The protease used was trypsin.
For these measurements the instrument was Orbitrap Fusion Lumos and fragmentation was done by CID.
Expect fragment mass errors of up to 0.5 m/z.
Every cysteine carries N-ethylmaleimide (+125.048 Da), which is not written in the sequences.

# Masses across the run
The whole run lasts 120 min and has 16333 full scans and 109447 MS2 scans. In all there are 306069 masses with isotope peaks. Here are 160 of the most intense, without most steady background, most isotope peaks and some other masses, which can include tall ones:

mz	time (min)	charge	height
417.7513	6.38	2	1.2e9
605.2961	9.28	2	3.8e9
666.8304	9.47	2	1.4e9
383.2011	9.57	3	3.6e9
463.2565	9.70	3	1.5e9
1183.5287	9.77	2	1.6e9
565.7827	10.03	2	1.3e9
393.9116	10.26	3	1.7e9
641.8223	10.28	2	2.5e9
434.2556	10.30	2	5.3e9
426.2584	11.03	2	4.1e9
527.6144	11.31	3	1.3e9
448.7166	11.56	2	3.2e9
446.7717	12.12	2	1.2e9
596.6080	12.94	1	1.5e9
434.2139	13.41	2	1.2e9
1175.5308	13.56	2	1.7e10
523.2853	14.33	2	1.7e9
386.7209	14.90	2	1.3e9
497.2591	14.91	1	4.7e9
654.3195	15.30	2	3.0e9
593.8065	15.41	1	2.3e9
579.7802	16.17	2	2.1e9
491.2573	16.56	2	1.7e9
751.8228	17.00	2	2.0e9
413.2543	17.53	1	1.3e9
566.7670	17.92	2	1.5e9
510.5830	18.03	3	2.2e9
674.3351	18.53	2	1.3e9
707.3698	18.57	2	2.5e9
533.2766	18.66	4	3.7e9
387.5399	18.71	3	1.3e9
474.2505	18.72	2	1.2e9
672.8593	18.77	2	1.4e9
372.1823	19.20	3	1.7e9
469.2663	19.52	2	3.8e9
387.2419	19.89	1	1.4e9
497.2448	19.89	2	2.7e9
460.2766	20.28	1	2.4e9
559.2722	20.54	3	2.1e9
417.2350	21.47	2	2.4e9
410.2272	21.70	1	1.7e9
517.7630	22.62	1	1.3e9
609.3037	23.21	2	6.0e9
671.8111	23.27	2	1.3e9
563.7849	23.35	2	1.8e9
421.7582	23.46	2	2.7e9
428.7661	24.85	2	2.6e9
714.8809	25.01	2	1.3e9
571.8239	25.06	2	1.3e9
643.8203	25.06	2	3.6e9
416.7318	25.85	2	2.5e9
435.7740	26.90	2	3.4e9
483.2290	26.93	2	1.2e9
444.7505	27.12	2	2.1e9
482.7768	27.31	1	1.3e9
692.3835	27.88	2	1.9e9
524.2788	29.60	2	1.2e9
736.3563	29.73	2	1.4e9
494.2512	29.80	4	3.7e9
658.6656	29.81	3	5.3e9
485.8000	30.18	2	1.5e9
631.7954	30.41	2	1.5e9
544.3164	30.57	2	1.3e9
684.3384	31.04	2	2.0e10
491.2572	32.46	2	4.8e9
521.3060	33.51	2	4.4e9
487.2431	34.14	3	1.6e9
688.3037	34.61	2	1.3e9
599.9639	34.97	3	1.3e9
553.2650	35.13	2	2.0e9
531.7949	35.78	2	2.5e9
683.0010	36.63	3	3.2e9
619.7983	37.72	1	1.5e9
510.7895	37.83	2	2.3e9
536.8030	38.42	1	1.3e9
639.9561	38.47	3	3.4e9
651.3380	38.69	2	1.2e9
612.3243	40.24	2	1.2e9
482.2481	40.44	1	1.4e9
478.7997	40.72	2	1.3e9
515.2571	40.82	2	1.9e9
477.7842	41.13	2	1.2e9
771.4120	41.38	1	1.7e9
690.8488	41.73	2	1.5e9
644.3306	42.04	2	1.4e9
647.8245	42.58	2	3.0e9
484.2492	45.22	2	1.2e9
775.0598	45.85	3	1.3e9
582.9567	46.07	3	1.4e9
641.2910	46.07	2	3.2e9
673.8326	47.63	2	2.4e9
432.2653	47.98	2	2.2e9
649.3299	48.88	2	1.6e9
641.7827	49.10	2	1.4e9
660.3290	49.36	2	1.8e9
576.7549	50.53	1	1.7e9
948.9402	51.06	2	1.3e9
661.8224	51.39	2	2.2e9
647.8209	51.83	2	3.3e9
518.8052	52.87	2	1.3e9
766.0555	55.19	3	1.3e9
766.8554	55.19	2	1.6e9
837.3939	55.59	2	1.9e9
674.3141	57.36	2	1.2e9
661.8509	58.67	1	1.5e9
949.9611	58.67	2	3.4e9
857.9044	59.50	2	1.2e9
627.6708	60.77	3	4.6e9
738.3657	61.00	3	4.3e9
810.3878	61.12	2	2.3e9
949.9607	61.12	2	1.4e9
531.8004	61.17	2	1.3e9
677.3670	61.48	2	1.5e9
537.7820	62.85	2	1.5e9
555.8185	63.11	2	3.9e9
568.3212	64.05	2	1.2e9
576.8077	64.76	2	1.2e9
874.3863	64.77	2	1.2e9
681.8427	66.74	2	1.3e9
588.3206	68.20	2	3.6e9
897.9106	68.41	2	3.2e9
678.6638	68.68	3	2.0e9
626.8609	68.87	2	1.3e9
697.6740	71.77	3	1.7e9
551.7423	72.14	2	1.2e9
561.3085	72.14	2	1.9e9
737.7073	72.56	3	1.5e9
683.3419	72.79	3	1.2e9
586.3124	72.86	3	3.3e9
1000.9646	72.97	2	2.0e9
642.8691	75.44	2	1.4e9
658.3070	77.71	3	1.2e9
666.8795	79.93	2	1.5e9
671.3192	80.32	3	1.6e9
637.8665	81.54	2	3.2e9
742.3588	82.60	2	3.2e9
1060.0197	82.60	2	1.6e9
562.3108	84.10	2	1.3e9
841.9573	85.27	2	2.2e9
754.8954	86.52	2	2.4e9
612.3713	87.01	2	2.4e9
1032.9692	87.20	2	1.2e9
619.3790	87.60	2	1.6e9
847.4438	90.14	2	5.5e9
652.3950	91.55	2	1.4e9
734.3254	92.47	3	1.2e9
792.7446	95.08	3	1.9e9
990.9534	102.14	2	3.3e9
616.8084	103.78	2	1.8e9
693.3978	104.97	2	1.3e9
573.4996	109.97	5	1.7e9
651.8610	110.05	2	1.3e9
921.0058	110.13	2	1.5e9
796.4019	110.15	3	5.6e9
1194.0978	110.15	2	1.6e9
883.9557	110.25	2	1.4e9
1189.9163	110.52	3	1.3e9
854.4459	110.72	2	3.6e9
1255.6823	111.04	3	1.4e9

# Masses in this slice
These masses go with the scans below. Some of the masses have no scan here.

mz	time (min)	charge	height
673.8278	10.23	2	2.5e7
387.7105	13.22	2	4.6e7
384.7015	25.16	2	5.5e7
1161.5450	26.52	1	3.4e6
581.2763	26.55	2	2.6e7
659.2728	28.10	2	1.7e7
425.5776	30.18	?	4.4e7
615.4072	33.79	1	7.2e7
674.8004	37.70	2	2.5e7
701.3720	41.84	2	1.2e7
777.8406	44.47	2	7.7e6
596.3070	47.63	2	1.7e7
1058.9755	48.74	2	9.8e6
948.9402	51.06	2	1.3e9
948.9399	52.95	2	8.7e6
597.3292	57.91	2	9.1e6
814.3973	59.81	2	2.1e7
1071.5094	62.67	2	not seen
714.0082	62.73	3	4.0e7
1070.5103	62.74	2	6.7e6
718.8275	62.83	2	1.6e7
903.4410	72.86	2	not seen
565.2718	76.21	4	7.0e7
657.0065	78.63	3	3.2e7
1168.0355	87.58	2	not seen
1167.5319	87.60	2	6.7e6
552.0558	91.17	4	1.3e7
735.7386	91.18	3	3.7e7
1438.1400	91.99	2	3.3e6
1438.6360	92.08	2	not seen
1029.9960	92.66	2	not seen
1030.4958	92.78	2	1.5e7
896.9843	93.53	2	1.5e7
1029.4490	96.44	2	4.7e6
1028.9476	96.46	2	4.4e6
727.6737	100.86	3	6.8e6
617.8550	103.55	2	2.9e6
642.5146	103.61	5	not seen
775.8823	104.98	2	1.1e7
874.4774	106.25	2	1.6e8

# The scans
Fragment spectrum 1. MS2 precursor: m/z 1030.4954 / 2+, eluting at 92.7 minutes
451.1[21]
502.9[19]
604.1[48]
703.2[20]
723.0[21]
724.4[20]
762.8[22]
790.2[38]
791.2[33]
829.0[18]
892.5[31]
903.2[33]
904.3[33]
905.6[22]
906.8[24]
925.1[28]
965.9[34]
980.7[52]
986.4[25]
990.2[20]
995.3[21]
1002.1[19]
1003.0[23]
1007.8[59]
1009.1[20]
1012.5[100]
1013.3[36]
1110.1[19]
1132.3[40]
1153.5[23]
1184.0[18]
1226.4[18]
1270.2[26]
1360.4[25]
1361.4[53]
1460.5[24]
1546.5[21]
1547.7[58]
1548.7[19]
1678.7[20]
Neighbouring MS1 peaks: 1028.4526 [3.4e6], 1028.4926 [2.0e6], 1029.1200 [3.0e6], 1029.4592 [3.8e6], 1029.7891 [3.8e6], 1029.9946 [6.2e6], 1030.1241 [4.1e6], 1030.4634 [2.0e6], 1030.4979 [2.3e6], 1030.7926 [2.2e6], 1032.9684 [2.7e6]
Proposed sequence: VPNAMSVN[Deamidated]DEVLSVTACGK [possible]; or VPNAMSVNDEVLSVTACGK at M+1 [unlikely]
The 1 Da shift has two readings: isotope or deamidation.
Matched peaks (best match):
502.9: y4
604.1: y5 +T
703.2: y6 +V
790.2: y7 +S
903.2: y8 +L
1361.4: y12
1460.5: y13 +V
1547.7: y14 +S
1678.7: y15 +M
980.7: y18++ +PNA
1548.7: y14 isotope

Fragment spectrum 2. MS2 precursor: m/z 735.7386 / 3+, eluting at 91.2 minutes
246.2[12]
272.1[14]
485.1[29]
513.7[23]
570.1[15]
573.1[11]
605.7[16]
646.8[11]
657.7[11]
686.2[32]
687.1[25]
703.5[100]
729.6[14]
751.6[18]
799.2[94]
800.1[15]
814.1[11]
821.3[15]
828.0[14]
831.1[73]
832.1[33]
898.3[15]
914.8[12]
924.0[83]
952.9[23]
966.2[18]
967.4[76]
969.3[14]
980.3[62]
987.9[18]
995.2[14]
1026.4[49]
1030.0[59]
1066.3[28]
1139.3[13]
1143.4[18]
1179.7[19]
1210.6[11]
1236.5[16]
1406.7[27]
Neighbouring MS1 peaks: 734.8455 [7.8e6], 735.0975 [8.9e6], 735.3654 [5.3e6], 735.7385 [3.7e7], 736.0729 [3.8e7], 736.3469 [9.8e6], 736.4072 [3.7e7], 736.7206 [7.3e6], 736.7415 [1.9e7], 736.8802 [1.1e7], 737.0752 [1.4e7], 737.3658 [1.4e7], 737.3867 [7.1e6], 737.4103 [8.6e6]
Proposed sequence: RDPFGLIPVALGHEGTGEIVK [confident]
Matched peaks:
246.2: y2 +VK
969.3: y9
485.1: y9++
1026.4: y10 +G
513.7: y10++
1139.3: y11 +L
570.1: y11++
1210.6: y12 +A
605.7: y12++
1406.7: y14 +PV
967.4: y19++
272.1: b2 +RD
573.1: b5 +PFG
686.2: b6 +L
799.2: b7 +I
995.2: b9 +PV
1066.3: b10 +A
1179.7: b11 +L
1236.5: b12 +G
831.1: b16++
924.0: b18++ +GE
980.3: b19++ +I
1030.0: b20++ +V
814.1: y8-H2O
914.8: b18-H2O++
703.5: y14++ or y7
751.6: b14++ or y15-H2O++
729.6: prec-H2O+++
800.1: b7 isotope

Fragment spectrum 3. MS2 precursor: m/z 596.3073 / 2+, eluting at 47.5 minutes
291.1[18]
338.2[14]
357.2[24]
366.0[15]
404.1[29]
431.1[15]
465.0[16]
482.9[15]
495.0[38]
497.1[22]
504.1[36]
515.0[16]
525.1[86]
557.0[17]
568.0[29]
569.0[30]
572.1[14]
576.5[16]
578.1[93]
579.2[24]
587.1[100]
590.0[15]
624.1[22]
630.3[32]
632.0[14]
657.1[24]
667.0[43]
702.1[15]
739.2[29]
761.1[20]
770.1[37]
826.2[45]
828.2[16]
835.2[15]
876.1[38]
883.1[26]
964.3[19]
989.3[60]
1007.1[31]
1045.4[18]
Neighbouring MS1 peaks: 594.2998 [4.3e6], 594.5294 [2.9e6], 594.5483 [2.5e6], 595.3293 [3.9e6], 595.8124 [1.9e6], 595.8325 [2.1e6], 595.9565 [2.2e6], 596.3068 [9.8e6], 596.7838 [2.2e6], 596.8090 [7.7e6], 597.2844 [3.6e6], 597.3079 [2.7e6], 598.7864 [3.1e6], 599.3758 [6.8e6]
Proposed sequence: MAYSDVPAPLK [confident]
Matched peaks:
357.2: y3 +PLK
525.1: y5 +PA
624.1: y6 +V
739.2: y7 +D
826.2: y8 +S
989.3: y9 +Y
495.0: y9++
366.0: b3 +MAY
568.0: b5 +SD
667.0: b6 +V
835.2: b8 +PA
1045.4: b10 +PL
338.2: a3
587.1: prec-H2O++

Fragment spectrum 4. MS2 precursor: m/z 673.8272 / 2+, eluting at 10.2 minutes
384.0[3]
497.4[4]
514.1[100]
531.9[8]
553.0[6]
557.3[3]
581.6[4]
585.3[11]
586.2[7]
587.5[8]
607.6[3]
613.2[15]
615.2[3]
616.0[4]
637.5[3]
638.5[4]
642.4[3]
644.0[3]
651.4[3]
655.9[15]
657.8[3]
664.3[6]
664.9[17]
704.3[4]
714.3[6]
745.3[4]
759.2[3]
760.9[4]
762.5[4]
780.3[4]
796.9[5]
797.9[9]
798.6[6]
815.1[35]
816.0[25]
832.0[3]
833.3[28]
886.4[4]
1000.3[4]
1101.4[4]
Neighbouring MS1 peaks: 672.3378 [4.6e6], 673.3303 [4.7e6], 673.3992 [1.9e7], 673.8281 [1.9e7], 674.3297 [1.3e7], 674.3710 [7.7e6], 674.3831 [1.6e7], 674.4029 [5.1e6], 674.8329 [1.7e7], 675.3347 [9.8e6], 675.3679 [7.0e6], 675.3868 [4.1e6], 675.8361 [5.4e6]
Proposed sequence: MNTNATTVPNQR [confident]
Matched peaks:
514.1: y4
613.2: y5 +V
714.3: y6 +T
815.1: y7 +T
886.4: y8 +A
1000.3: y9 +N
1101.4: y10 +T
531.9: b5
833.3: b8 +TTV
615.2: b6-H2O
616.0: b6-NH3
664.9: prec-H2O++

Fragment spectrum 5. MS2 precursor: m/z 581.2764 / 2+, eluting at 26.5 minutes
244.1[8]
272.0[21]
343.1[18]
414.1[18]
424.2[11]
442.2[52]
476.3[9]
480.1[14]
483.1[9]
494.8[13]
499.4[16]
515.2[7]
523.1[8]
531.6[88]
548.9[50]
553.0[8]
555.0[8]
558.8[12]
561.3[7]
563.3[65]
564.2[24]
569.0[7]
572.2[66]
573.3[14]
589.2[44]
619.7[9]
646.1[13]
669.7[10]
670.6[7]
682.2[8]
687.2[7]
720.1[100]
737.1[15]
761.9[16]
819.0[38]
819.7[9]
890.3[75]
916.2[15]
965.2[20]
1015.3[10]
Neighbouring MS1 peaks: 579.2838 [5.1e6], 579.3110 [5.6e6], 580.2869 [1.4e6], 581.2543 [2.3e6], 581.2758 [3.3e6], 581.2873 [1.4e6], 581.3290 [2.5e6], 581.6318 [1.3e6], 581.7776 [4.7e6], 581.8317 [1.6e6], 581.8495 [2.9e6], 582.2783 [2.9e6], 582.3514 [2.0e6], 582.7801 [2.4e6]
Proposed sequence: DGVAVMPDTEK [confident]
Matched peaks:
589.2: y5
720.1: y6 +M
819.0: y7 +V
890.3: y8 +A
272.0: b3 +DGV
343.1: b4 +A
442.2: b5 +V
1015.3: b10
424.2: b5-H2O
244.1: a3
414.1: a5
572.2: prec-H2O++

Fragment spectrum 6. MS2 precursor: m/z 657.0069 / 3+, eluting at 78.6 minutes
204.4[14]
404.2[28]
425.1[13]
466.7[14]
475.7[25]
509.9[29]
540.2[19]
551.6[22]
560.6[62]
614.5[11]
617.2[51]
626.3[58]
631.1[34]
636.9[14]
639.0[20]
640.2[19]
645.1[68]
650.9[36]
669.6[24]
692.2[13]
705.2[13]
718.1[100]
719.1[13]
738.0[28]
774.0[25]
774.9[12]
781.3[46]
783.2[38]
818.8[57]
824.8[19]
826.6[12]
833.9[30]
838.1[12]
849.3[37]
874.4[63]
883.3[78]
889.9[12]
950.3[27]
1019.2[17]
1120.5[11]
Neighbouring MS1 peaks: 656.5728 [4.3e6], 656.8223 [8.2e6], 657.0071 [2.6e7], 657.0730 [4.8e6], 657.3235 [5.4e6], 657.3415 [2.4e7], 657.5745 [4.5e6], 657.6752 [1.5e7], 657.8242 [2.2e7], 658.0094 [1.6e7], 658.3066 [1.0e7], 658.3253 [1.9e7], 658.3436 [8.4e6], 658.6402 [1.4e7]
Proposed sequence: LNVHIDPTETMSNLTVGK [confident]
Matched peaks:
404.2: y4
631.1: y6 +NL
718.1: y7 +S
849.3: y8 +M
425.1: y8++
950.3: y9 +T
475.7: y9++
540.2: y10++ +E
639.0: y12++ +PT
692.2: b6
1019.2: b9 +PTE
509.9: b9++
1120.5: b10 +T
560.6: b10++
626.3: b11++ +M
669.6: b12++ +S
783.2: b14++ +NL
833.9: b15++ +T
883.3: b16++ +V
466.7: y9-H2O++
551.6: b10-H2O++
617.2: b11-H2O++
824.8: b15-H2O++
874.4: b16-H2O++
650.9: prec-H2O+++
719.1: y7 isotope

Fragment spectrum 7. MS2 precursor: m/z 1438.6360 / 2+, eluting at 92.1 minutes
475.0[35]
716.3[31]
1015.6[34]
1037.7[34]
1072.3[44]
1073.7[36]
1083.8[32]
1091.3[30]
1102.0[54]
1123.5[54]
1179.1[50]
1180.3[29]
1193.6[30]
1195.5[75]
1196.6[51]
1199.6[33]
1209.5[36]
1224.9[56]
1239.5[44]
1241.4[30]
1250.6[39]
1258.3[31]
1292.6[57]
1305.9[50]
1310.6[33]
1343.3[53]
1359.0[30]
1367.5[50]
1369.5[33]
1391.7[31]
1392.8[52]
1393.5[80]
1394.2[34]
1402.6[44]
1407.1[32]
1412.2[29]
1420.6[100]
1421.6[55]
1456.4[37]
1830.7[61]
Proposed sequence: VFENSGVPSENMELFEQN[Deamidated]YDAAAGEK [possible]; or VFENSGVPSENMELFEQ[Deamidated]NYDAAAGEK [unlikely]
The fragments leave the site open.
Matched peaks (best match):
475.0: y5
1343.3: y12
1456.4: y13 +L
1830.7: y16 +NME
1072.3: y19++ +PSE
1420.6: b13
716.3: b7-NH3
1421.6: b13 isotope

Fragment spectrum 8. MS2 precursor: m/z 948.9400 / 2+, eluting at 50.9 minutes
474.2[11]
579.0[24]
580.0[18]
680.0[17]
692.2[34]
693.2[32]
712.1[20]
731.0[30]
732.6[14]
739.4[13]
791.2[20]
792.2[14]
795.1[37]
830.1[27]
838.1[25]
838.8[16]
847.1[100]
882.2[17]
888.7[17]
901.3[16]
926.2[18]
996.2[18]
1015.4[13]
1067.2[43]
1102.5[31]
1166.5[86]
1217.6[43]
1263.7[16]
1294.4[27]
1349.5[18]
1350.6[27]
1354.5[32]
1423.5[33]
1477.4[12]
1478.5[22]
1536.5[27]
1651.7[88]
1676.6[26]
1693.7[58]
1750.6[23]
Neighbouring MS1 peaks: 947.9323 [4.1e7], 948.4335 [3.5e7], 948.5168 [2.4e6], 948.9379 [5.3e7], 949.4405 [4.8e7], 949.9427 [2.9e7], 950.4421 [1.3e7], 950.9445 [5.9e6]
Proposed sequence: CSVQHDSNAVQELDVK [confident]
Matched peaks:
474.2: y4
731.0: y6 +QE
830.1: y7 +V
901.3: y8 +A
1015.4: y9 +N
1102.5: y10 +S
1217.6: y11 +D
1354.5: y12 +H
791.2: y14++ +VQ
680.0: b5
795.1: b6 +D
882.2: b7 +S
996.2: b8 +N
1067.2: b9 +A
1166.5: b10 +V
1294.4: b11 +Q
1423.5: b12 +E
712.1: b12++
1536.5: b13 +L
1651.7: b14 +D
1750.6: b15 +V

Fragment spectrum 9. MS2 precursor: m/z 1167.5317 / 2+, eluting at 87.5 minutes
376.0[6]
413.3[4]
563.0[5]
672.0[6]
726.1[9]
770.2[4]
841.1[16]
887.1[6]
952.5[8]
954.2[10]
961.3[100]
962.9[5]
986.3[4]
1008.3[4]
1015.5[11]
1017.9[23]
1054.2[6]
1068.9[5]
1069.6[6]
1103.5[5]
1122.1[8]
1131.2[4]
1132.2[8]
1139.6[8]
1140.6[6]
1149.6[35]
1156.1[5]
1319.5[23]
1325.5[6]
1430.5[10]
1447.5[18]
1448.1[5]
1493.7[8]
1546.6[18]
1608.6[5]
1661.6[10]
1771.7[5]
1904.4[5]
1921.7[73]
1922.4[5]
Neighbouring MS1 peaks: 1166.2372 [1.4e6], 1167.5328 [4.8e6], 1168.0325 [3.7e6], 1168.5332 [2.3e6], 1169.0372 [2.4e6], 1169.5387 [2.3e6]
Proposed sequence: VAEIPYDVQYSDIDYMNGNK [confident]
Matched peaks:
563.0: y5
726.1: y6 +Y
841.1: y7 +D
954.2: y8 +I
1069.6: y9 +D
1319.5: y11 +YS
1447.5: y12 +Q
1546.6: y13 +V
1661.6: y14 +D
1921.7: y16 +PY
961.3: y16++
1017.9: y17++ +I
413.3: b4
887.1: b8
1015.5: b9 +Q
1493.7: b13
1608.6: b14 +D
1771.7: b15 +Y
1430.5: y12-NH3
952.5: y16-H2O++
770.2: b7-H2O

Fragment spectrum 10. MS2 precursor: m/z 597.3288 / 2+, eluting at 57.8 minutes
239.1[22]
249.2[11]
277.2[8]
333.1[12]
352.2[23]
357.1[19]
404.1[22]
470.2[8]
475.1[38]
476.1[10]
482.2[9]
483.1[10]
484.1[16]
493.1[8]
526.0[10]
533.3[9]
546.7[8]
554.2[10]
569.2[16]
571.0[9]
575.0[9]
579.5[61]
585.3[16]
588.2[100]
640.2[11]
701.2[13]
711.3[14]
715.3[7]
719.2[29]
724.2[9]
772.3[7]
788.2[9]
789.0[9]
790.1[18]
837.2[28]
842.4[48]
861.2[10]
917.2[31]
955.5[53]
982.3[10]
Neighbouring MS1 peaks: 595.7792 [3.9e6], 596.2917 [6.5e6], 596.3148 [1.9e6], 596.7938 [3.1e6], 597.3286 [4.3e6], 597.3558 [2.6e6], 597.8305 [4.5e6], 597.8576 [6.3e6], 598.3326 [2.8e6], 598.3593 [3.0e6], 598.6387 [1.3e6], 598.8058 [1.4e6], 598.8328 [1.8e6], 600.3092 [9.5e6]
Proposed sequence: LYTDLIAATGR [confident]
Matched peaks:
333.1: y3 +TGR
404.1: y4 +A
475.1: y5 +A
917.2: y9
277.2: b2 +LY
493.1: b4 +TD
719.2: b6 +LI
790.1: b7 +A
861.2: b8 +A
772.3: b7-H2O
249.2: a2
701.2: y7 or b6-H2O
476.1: y5 isotope

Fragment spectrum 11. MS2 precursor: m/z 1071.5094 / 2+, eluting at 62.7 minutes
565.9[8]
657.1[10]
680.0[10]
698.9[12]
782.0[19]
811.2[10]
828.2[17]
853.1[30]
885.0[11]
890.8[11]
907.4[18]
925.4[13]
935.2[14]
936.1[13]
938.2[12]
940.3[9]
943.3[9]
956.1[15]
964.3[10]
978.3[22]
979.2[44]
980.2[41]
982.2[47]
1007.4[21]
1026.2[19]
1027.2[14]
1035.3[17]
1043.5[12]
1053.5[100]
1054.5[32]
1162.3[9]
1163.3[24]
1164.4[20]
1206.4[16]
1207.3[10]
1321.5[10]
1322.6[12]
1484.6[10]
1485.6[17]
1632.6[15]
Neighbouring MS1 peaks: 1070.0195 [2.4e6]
Proposed sequence: LASTHFYDN[Deamidated]LPTTGNEFGR at M+1 [unlikely]; or LASTHFYDNLPTTGN[Deamidated]EFGR at M+1 [unlikely]
Matched peaks (best match):
978.3: y9
1206.4: y11 +N[Deamidated]L
1321.5: y12 +D
1484.6: y13 +Y
885.0: y15++ +HF
979.2: y17++ +ST
657.1: b6
935.2: b8 +YD
1163.3: b10 +N[Deamidated]L
907.4: a8
1164.4: b10 isotope
1207.3: y11 isotope

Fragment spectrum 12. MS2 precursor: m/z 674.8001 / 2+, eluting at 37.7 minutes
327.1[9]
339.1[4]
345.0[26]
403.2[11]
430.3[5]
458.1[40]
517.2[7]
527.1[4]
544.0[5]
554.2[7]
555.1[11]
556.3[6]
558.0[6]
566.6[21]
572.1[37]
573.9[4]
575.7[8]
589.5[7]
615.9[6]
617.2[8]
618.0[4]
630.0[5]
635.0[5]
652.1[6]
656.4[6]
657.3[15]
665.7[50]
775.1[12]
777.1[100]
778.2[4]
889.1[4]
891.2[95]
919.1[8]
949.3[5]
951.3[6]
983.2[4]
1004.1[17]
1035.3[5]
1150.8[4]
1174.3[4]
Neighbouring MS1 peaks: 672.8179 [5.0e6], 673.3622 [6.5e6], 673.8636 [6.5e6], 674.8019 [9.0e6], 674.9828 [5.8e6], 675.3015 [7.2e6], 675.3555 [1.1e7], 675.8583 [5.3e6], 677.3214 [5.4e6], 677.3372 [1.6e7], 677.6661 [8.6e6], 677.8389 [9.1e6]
Proposed sequence: DTQINPYNCR [confident]
Matched peaks:
403.2: y2 +CR
517.2: y3 +N
777.1: y5 +PY
891.2: y6 +N
1004.1: y7 +I
566.6: y8++ +Q
617.2: y9++ +T
345.0: b3 +DTQ
458.1: b4 +I
572.1: b5 +N
1174.3: b9
327.1: b3-H2O
554.2: b5-H2O
555.1: b5-NH3
652.1: b6-NH3
665.7: prec-H2O++
778.2: y5 isotope

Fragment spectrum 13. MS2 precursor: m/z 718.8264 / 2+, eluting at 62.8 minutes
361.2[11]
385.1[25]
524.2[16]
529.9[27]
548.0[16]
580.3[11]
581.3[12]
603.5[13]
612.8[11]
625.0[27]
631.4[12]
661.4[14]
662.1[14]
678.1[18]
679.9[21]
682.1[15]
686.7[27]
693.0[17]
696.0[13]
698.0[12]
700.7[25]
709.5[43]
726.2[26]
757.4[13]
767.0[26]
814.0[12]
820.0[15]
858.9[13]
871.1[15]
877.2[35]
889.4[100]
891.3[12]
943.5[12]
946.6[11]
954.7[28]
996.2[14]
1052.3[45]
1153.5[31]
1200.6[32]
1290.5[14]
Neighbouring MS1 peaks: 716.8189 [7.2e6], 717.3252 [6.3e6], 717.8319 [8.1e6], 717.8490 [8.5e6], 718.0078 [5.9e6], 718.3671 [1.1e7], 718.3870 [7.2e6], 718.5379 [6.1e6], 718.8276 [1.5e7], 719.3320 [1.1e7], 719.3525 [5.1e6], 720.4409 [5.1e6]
Proposed sequence: DPATYYTTYWR [confident]
Matched peaks:
361.2: y2 +WR
524.2: y3 +Y
625.0: y4 +T
726.2: y5 +T
889.4: y6 +Y
1052.3: y7 +Y
1153.5: y8 +T
612.8: y9++ +A
661.4: y10++ +P
385.1: b4
548.0: b5 +Y
709.5: prec-H2O++

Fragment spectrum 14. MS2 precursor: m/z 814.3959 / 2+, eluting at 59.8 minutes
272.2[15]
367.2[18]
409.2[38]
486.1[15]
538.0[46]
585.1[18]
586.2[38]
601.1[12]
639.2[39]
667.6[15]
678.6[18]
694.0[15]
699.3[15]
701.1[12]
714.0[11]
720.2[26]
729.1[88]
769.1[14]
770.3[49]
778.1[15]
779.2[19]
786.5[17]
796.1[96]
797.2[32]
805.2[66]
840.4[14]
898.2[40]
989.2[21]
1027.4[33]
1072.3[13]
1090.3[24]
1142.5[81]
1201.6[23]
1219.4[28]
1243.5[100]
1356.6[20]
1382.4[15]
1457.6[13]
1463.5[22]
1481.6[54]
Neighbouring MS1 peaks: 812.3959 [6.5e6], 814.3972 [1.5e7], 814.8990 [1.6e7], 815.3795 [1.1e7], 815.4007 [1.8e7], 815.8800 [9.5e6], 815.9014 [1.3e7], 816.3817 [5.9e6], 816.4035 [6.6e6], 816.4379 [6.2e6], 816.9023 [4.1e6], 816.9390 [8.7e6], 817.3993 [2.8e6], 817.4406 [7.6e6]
Proposed sequence: AVTLTDEQMTEYVK [confident]
Matched peaks:
409.2: y3 +YVK
538.0: y4 +E
639.2: y5 +T
770.3: y6 +M
898.2: y7 +Q
1027.4: y8 +E
1142.5: y9 +D
1243.5: y10 +T
1356.6: y11 +L
678.6: y11++
1457.6: y12 +T
729.1: y12++
779.2: y13++ +V
272.2: b3 +AVT
486.1: b5 +LT
601.1: b6 +D
989.2: b9 +EQM
1090.3: b10 +T
1219.4: b11 +E
1382.4: b12 +Y
1481.6: b13 +V
367.2: b4-H2O
840.4: b8-H2O
1072.3: b10-H2O
1201.6: b11-H2O
1463.5: b13-H2O
805.2: prec-H2O++

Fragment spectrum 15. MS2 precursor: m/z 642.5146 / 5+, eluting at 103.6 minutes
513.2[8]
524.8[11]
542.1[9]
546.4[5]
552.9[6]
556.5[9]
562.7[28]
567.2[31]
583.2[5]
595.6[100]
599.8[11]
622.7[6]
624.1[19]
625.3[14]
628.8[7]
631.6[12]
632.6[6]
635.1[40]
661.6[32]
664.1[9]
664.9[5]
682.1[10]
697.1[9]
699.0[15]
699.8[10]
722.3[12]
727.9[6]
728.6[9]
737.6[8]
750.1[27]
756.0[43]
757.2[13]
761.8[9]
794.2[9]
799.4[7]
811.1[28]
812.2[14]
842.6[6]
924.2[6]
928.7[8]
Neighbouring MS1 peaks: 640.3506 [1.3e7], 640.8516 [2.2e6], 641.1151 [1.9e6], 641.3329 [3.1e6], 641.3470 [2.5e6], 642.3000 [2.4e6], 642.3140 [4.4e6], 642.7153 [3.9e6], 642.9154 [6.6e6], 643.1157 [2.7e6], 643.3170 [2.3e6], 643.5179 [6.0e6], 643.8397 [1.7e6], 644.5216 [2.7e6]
Proposed sequence: RRFPNEPEYHQAVEEVLSTIEEEYNK at M+2 [probable]
Matched peaks:
595.6: b9++
664.1: b10++ +H
661.6: b16+++

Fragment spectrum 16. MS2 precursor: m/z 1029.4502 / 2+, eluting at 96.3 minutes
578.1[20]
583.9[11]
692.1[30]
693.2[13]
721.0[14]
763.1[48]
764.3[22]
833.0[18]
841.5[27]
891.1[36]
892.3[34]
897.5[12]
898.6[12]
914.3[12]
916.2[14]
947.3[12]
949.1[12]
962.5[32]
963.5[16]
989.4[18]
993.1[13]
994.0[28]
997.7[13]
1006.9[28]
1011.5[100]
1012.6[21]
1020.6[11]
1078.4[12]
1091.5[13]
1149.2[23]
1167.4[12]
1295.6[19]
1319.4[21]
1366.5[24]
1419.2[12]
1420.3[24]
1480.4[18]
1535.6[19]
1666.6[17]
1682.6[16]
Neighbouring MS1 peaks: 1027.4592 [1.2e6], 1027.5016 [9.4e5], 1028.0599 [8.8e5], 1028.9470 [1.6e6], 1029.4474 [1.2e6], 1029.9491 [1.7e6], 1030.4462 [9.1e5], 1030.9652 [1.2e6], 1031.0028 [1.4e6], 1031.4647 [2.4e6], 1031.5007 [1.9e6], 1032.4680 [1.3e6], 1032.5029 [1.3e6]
Proposed sequence: EFVFDTCQ[Deamidated]AQANWNMK [unlikely]; or EFVFDTCQAQAN[Deamidated]WNMK [unlikely]; or EFVFDTCQAQ[Deamidated]ANWNMK [unlikely]
Matched peaks (best match):
578.1: y4
692.1: y5 +N
763.1: y6 +A
962.5: y8 +AQ
1091.5: y9 +Q[Deamidated]
1319.4: y10 +C
1420.3: y11 +T
1535.6: y12 +D
1682.6: y13 +F
1167.4: b9
1295.6: b10 +Q
1366.5: b11 +A
1480.4: b12 +N
1666.6: b13 +W
949.1: b7-H2O
1078.4: b8-H2O
1149.2: b9-H2O
891.1: y7 or y14++
1020.6: prec-H2O++
693.2: y5 isotope
764.3: y6 isotope
963.5: y8 isotope

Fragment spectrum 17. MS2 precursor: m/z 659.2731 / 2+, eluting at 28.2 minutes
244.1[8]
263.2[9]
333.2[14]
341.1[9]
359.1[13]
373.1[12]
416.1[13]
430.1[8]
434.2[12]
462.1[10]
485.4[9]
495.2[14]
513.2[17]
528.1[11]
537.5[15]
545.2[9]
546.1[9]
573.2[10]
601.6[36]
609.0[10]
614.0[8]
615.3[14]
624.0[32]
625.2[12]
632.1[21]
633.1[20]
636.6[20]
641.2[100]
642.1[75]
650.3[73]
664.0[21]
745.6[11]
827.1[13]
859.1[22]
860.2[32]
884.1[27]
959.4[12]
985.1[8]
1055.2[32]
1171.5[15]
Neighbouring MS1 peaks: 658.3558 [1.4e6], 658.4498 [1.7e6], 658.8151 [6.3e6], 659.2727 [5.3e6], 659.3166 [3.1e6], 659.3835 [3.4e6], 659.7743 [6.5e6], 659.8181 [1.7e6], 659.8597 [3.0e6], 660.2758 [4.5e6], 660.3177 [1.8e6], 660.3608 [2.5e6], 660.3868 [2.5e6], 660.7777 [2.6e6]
Proposed sequence: FDGNGYSDEWK [confident]
Matched peaks:
333.2: y2 +WK
462.1: y3 +E
664.0: y5 +SD
827.1: y6 +Y
884.1: y7 +G
1055.2: y9 +GN
528.1: y9++
985.1: b9
1171.5: b10 +W
416.1: b4-H2O
650.3: prec-H2O++

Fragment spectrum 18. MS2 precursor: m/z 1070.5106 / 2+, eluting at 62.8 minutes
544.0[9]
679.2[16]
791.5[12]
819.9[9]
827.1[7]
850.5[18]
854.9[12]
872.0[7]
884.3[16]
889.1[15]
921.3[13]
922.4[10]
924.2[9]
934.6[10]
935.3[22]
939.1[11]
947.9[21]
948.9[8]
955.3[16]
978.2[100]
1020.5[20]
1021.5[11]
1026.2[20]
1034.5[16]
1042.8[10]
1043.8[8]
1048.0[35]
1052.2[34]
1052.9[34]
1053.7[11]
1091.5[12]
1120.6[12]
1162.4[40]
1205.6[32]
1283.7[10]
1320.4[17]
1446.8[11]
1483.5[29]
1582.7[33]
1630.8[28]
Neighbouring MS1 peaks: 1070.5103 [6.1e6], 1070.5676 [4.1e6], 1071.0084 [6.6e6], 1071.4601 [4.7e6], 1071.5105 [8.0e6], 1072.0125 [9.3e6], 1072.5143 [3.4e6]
Proposed sequence: LASTHFYDNLPTTGNEFGR [confident]
Matched peaks:
679.2: y6
978.2: y9 +PTT
1091.5: y10 +L
1205.6: y11 +N
1320.4: y12 +D
1483.5: y13 +Y
1630.8: y14 +F
884.3: y15++ +H
935.3: b8
1162.4: b10 +NL

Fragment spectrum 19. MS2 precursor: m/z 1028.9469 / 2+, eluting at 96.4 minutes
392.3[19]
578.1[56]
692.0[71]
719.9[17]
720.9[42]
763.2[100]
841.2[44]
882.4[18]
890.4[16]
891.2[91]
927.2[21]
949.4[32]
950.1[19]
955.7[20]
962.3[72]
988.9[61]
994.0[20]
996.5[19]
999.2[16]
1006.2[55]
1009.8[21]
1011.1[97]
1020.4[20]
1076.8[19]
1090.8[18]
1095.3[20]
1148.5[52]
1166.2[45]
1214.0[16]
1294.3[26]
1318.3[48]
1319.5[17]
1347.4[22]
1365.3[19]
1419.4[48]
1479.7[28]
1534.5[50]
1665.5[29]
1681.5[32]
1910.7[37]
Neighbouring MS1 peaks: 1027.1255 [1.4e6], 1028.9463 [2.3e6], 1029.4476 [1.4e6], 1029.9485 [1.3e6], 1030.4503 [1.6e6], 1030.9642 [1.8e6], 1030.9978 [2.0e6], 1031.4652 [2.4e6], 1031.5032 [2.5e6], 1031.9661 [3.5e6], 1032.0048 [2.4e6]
Proposed sequence: EFVFDTCQAQANWNMK [confident]
Matched peaks:
392.3: y3 +NMK
578.1: y4 +W
692.0: y5 +N
763.2: y6 +A
891.2: y7 +Q
962.3: y8 +A
1318.3: y10 +CQ
1419.4: y11 +T
1534.5: y12 +D
1681.5: y13 +F
841.2: y13++
1095.3: b8
1166.2: b9 +A
1294.3: b10 +Q
1365.3: b11 +A
1479.7: b12 +N
1665.5: b13 +W
1910.7: b15 +NM
1347.4: b11-H2O
1319.5: y10 isotope

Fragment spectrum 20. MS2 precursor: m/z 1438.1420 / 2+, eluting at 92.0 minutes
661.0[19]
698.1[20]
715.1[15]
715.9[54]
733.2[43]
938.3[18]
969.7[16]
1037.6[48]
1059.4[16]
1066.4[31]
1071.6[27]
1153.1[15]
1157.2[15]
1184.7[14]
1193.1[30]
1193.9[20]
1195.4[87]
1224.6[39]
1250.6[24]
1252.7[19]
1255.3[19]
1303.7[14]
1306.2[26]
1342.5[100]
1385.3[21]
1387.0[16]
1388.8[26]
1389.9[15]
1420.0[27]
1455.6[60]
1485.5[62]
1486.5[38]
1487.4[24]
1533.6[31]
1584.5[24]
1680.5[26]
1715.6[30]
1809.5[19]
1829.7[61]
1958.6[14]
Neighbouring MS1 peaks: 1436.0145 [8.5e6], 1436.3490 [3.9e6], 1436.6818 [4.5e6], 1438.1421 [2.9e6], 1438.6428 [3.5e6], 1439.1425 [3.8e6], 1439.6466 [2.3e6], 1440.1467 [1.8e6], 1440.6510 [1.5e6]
Proposed sequence: VFENSGVPSENMELFEQNYDAAAGEK [confident]
Matched peaks:
938.3: y9
1066.4: y10 +Q
1195.4: y11 +E
1342.5: y12 +F
1455.6: y13 +L
1584.5: y14 +E
1715.6: y15 +M
1829.7: y16 +N
1958.6: y17 +E
1250.6: y23++
1388.8: y25++ +FE
733.2: b7
1533.6: b14

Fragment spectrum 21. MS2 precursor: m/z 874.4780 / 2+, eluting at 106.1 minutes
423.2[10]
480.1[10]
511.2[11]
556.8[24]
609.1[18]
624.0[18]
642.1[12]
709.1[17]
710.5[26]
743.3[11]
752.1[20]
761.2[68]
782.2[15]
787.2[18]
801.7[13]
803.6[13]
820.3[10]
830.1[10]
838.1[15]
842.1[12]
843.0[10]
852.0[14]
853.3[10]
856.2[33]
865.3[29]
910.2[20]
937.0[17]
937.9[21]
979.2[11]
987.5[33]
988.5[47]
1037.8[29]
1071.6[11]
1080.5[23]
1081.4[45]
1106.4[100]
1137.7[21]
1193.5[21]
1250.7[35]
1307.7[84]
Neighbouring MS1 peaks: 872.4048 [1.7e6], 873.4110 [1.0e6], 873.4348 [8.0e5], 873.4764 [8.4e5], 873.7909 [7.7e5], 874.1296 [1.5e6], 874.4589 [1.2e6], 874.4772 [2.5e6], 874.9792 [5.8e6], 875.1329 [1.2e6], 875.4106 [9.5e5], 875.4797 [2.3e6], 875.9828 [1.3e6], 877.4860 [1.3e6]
Proposed sequence: LITIGGSPVSTLAEFDK [confident]
Matched peaks:
609.1: y5
910.2: y8 +STL
1106.4: y10 +PV
1193.5: y11 +S
1250.7: y12 +G
1307.7: y13 +G
761.2: y15++ +TI
642.1: b7
423.2: b4-H2O
480.1: b5-H2O
820.3: b9-H2O
865.3: prec-H2O++

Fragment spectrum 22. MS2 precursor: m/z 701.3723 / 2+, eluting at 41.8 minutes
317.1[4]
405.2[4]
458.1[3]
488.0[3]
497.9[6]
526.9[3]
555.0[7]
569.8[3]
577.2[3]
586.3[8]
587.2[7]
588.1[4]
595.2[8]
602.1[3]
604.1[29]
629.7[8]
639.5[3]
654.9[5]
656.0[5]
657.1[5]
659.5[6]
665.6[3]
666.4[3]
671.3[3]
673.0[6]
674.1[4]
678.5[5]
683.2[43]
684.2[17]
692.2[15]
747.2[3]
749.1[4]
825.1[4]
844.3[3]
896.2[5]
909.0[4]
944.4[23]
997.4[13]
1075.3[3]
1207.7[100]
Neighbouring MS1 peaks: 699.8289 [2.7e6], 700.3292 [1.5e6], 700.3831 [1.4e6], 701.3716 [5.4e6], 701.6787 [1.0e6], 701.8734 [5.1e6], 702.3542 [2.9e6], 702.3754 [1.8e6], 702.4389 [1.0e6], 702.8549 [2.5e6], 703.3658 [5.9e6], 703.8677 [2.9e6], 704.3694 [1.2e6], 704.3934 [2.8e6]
Proposed sequence: GHPLTADYSLSLK [confident]
Matched peaks:
896.2: y8
997.4: y9 +T
1207.7: y11 +PL
604.1: y11++
405.2: b4
577.2: b6 +TA
488.0: b5-H2O

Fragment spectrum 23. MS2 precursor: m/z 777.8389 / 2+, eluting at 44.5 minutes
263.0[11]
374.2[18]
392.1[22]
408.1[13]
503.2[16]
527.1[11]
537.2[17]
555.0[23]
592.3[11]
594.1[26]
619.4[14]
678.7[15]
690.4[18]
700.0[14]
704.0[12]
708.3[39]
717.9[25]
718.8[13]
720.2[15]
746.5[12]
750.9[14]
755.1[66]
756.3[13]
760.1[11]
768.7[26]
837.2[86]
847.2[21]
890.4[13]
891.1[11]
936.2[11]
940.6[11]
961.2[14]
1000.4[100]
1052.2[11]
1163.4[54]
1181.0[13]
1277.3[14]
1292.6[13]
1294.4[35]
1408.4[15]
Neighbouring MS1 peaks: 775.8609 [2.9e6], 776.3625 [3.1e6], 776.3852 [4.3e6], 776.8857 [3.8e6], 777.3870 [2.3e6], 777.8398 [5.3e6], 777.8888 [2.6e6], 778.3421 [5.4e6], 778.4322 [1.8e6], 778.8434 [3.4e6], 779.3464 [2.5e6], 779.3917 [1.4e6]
Proposed sequence: FDEYYENGYLNK [confident]
Matched peaks:
374.2: y3 +LNK
537.2: y4 +Y
594.1: y5 +G
708.3: y6 +N
837.2: y7 +E
1000.4: y8 +Y
1163.4: y9 +Y
1292.6: y10 +E
704.0: y11++ +D
263.0: b2 +FD
392.1: b3 +E
555.0: b4 +Y
717.9: b5 +Y
847.2: b6 +E
961.2: b7 +N
1294.4: b10 +GYL
1408.4: b11 +N
700.0: b5-H2O
1277.3: b10-NH3
527.1: a4
768.7: prec-H2O++
718.8: b5 isotope

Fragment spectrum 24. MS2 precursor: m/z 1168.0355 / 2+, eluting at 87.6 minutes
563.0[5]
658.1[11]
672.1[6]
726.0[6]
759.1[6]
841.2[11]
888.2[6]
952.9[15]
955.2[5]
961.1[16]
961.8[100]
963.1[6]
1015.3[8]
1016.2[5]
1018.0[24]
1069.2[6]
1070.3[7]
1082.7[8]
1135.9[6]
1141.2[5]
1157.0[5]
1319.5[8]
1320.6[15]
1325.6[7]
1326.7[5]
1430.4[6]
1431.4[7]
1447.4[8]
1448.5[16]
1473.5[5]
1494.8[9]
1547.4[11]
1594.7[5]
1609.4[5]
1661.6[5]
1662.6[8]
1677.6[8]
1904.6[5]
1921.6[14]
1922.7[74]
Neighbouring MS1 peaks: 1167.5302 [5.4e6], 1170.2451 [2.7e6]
Proposed sequence: VAEIPYDVQYSDIDYMNGNK at M+1 [possible]; or VAEIPYDVQYSDIDYMN[Deamidated]GNK [possible]; or VAEIPYDVQYSDIDYMNGN[Deamidated]K [unlikely]; or VAEIPYDVQ[Deamidated]YSDIDYMNGNK [unlikely]
The 1 Da shift has two readings: isotope or deamidation.
Matched peaks (best match):
563.0: y5
726.0: y6 +Y
841.2: y7 +D
1069.2: y9 +DI
1319.5: y11 +YS
1447.4: y12 +Q
1661.6: y14 +DV
1921.6: y16 +PY
961.8: y16++
1018.0: y17++ +I
1082.7: y18++ +E
1015.3: b9
1430.4: y12-NH3
1904.6: y16-NH3
952.9: y16-NH3++ or y16-H2O++
1016.2: b9 isotope

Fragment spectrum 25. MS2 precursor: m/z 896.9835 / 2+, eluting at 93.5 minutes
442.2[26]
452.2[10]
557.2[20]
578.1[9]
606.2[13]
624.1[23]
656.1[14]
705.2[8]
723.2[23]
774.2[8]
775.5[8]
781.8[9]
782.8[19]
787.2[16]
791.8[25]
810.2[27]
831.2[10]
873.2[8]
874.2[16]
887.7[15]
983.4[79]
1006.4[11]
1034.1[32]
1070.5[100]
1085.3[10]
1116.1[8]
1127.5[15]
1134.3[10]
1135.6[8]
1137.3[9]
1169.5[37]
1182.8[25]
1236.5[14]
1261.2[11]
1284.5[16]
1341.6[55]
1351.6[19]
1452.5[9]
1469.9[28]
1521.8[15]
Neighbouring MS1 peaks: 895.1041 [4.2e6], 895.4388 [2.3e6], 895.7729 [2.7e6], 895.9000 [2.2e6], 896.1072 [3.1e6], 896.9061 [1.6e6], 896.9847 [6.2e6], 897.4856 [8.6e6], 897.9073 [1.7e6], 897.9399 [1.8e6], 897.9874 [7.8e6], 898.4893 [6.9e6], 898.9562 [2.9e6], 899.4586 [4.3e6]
Proposed sequence: PLIQGDVSPVMVDGIPR [confident]
Matched peaks:
442.2: y4
557.2: y5 +D
656.1: y6 +V
787.2: y7 +M
983.4: y9 +PV
1070.5: y10 +S
1169.5: y11 +V
1284.5: y12 +D
1341.6: y13 +G
1469.9: y14 +Q
791.8: y15++ +I
452.2: b4
624.1: b6 +GD
723.2: b7 +V
810.2: b8 +S
1006.4: b10 +PV
1137.3: b11 +M
1236.5: b12 +V
1351.6: b13 +D
1521.8: b15 +GI
606.2: b6-H2O
705.2: b7-H2O
887.7: prec-H2O++

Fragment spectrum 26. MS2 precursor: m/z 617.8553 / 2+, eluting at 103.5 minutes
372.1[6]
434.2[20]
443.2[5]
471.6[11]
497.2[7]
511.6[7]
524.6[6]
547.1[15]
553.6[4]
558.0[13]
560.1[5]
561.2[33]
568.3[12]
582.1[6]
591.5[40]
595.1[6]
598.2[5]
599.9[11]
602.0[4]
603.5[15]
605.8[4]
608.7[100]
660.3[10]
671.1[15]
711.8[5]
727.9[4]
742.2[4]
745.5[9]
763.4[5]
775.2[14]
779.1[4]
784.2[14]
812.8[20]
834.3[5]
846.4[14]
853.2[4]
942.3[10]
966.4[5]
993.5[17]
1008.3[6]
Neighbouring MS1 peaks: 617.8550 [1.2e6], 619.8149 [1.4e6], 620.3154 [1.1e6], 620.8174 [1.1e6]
Proposed sequence: QLFADLLSISK [confident]
Matched peaks:
434.2: y4
547.1: y5 +L
660.3: y6 +L
775.2: y7 +D
846.4: y8 +A
993.5: y9 +F
497.2: y9++
372.1: b3-NH3
443.2: b4-NH3
558.0: b5-NH3
671.1: b6-NH3
784.2: b7-NH3
608.7: prec-H2O++

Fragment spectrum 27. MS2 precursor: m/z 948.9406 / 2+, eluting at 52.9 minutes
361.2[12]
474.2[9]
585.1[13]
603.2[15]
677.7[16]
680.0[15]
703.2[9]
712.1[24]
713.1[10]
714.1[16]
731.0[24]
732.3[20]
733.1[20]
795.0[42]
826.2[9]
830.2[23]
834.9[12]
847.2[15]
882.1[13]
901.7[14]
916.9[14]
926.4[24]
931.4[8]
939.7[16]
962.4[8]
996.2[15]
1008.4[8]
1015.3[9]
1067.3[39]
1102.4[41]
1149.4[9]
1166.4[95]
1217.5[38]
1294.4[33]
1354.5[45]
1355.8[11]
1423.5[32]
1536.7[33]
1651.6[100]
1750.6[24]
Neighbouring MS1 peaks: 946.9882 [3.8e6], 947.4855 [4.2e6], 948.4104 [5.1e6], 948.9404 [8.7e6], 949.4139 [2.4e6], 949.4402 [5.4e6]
Same precursor as scan 8, but 2 min later. The peaks in common include scan 8's b14, b15, y4, y7, y9, y10, y11 and y12.
Proposed sequence: CSVQHDSNAVQELDVK [confident]
Matched peaks:
361.2: y3 +DVK
474.2: y4 +L
603.2: y5 +E
830.2: y7 +VQ
1015.3: y9 +NA
1102.4: y10 +S
1217.5: y11 +D
1354.5: y12 +H
677.7: y12++
834.9: y15++ +SVQ
795.0: b6
882.1: b7 +S
996.2: b8 +N
1067.3: b9 +A
1166.4: b10 +V
1294.4: b11 +Q
1423.5: b12 +E
712.1: b12++
1536.7: b13 +L
1651.6: b14 +D
1750.6: b15 +V
585.1: y5-H2O
714.1: y6-NH3
1149.4: b10-NH3
939.7: prec-H2O++

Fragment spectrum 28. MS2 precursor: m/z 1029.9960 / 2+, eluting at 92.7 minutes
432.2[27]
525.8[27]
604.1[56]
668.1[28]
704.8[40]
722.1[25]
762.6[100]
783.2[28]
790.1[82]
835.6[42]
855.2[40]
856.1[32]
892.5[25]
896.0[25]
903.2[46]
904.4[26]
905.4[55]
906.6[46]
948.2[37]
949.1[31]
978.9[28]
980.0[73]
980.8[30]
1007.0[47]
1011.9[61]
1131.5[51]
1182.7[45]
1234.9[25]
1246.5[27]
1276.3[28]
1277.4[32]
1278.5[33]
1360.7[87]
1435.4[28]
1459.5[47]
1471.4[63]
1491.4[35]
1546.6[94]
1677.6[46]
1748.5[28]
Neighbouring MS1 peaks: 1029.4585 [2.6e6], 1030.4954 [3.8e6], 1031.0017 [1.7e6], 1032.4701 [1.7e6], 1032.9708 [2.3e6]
Proposed sequence: VPNAMSVNDEVLSVTACGK [confident]
Matched peaks:
604.1: y5
790.1: y7 +SV
903.2: y8 +L
1131.5: y10 +EV
1246.5: y11 +D
1360.7: y12 +N
1459.5: y13 +V
1546.6: y14 +S
1677.6: y15 +M
1748.5: y16 +A
904.4: y8 isotope

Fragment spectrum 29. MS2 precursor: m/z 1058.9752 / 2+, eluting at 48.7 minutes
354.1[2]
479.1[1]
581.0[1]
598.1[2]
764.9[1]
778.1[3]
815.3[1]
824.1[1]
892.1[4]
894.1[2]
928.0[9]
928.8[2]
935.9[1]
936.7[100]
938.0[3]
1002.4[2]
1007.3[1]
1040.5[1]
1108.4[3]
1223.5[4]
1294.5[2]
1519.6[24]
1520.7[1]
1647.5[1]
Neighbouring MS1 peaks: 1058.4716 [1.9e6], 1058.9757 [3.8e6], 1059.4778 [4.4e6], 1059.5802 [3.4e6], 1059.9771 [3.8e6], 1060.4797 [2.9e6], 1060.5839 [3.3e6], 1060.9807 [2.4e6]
Proposed sequence: LMPQQPQADTDNPMANSMK [confident]
Matched peaks:
479.1: y4
778.1: y7 +PMA
892.1: y8 +N
1108.4: y10 +TD
1223.5: y11 +D
1294.5: y12 +A
1519.6: y14 +PQ
936.7: y17++ +PQQ
1002.4: y18++ +M
598.1: b5
928.0: y17-H2O++
581.0: b5-NH3
1520.7: y14 isotope

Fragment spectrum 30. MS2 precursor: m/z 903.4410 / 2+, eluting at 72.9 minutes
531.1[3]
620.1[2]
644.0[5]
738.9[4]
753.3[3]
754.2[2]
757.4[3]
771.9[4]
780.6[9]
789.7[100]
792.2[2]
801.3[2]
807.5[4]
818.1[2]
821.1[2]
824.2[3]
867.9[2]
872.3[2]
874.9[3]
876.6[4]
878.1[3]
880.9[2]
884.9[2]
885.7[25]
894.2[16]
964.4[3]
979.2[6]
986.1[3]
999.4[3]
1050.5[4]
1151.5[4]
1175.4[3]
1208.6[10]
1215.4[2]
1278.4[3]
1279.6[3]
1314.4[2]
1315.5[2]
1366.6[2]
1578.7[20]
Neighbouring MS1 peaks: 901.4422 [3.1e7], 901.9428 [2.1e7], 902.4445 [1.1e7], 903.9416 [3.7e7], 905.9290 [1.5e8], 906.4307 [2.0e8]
Proposed sequence: QVPDSAGTATAYLCGVK [confident]
Matched peaks:
531.1: y4
807.5: y6 +YL
1050.5: y9 +ATA
1151.5: y10 +T
1208.6: y11 +G
1366.6: y13 +SA
1578.7: y15 +PD
789.7: y15++
999.4: b11
894.2: prec-H2O++

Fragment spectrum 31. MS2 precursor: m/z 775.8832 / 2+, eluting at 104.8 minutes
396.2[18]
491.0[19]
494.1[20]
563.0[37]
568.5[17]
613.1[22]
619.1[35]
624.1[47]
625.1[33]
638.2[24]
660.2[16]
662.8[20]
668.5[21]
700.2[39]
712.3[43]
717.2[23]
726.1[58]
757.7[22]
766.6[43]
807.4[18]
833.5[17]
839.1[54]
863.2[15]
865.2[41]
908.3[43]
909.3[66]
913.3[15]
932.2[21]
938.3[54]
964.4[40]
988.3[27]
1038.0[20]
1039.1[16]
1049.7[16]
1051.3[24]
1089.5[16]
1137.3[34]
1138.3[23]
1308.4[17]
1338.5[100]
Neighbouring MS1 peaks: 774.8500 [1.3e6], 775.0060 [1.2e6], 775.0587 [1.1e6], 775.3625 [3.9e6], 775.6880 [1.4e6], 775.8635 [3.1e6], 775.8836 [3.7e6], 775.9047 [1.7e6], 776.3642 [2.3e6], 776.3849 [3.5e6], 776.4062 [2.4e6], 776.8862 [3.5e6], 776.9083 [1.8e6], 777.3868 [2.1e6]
Proposed sequence: IVDGDLVLYMCGK [confident]
Matched peaks:
563.0: y4
726.1: y5 +Y
839.1: y6 +L
938.3: y7 +V
1051.3: y8 +L
1338.5: y11 +DGD
613.1: b6
712.3: b7 +V
988.3: b9 +LY
807.4: b8-H2O
766.6: prec-H2O++

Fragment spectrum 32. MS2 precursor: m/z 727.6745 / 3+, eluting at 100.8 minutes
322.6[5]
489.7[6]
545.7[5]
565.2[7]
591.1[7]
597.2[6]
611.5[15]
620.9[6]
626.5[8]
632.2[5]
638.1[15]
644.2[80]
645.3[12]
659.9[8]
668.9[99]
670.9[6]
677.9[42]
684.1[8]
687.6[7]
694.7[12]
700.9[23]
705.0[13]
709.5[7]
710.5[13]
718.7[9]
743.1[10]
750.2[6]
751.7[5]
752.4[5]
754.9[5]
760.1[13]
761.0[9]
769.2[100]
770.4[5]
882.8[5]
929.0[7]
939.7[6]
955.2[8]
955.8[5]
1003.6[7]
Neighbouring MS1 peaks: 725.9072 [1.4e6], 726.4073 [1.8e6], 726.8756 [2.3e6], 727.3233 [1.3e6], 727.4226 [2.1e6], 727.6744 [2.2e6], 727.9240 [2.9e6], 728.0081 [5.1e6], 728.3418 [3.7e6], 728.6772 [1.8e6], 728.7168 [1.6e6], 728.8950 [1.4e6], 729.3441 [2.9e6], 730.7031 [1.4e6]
Proposed sequence: FHFDDDLQYADAVPMLQR [probable]
Matched peaks:
644.2: y5
743.1: y6 +V
591.1: b9++
626.5: b10++ +A
684.1: b11++ +D
769.2: b13++ +AV
710.5: b12-H2O++
760.1: y13++ or b13-H2O++
645.3: y5 isotope

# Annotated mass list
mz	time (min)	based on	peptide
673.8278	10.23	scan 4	MNTNATTVPNQR
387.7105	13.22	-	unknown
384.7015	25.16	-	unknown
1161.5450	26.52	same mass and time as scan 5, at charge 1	DGVAVMPDTEK
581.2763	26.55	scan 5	DGVAVMPDTEK
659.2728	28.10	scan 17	FDGNGYSDEWK
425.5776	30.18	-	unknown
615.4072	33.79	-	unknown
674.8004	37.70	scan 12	DTQINPYNCR
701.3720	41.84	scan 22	GHPLTADYSLSLK
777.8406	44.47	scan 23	FDEYYENGYLNK
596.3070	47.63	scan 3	MAYSDVPAPLK
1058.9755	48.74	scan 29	LMPQQPQADTDNPMANSMK
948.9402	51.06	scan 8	CSVQHDSNAVQELDVK
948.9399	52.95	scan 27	CSVQHDSNAVQELDVK
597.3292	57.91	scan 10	LYTDLIAATGR
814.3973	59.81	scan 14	AVTLTDEQMTEYVK
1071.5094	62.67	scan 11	LASTHFYDN[Deamidated]LPTTGNEFGR at M+1 (only a guess)
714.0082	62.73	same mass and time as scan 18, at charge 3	LASTHFYDNLPTTGNEFGR
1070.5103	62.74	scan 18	LASTHFYDNLPTTGNEFGR
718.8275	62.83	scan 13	DPATYYTTYWR
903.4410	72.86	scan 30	QVPDSAGTATAYLCGVK
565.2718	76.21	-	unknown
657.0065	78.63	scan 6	LNVHIDPTETMSNLTVGK
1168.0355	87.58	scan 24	VAEIPYDVQYSDIDYMNGNK at M+1 (uncertain)
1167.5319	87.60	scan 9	VAEIPYDVQYSDIDYMNGNK
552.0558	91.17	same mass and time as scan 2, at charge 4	RDPFGLIPVALGHEGTGEIVK
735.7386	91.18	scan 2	RDPFGLIPVALGHEGTGEIVK
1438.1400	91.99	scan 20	VFENSGVPSENMELFEQNYDAAAGEK
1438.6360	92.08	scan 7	VFENSGVPSENMELFEQN[Deamidated]YDAAAGEK (uncertain)
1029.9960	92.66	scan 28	VPNAMSVNDEVLSVTACGK
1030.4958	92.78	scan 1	VPNAMSVN[Deamidated]DEVLSVTACGK (uncertain)
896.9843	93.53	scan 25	PLIQGDVSPVMVDGIPR
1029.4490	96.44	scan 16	EFVFDTCQ[Deamidated]AQANWNMK (uncertain)
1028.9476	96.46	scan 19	EFVFDTCQAQANWNMK
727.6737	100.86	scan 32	FHFDDDLQYADAVPMLQR
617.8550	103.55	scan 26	QLFADLLSISK
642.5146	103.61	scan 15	RRFPNEPEYHQAVEEVLSTIEEEYNK at M+2
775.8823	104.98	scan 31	IVDGDLVLYMCGK
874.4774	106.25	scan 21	LITIGGSPVSTLAEFDK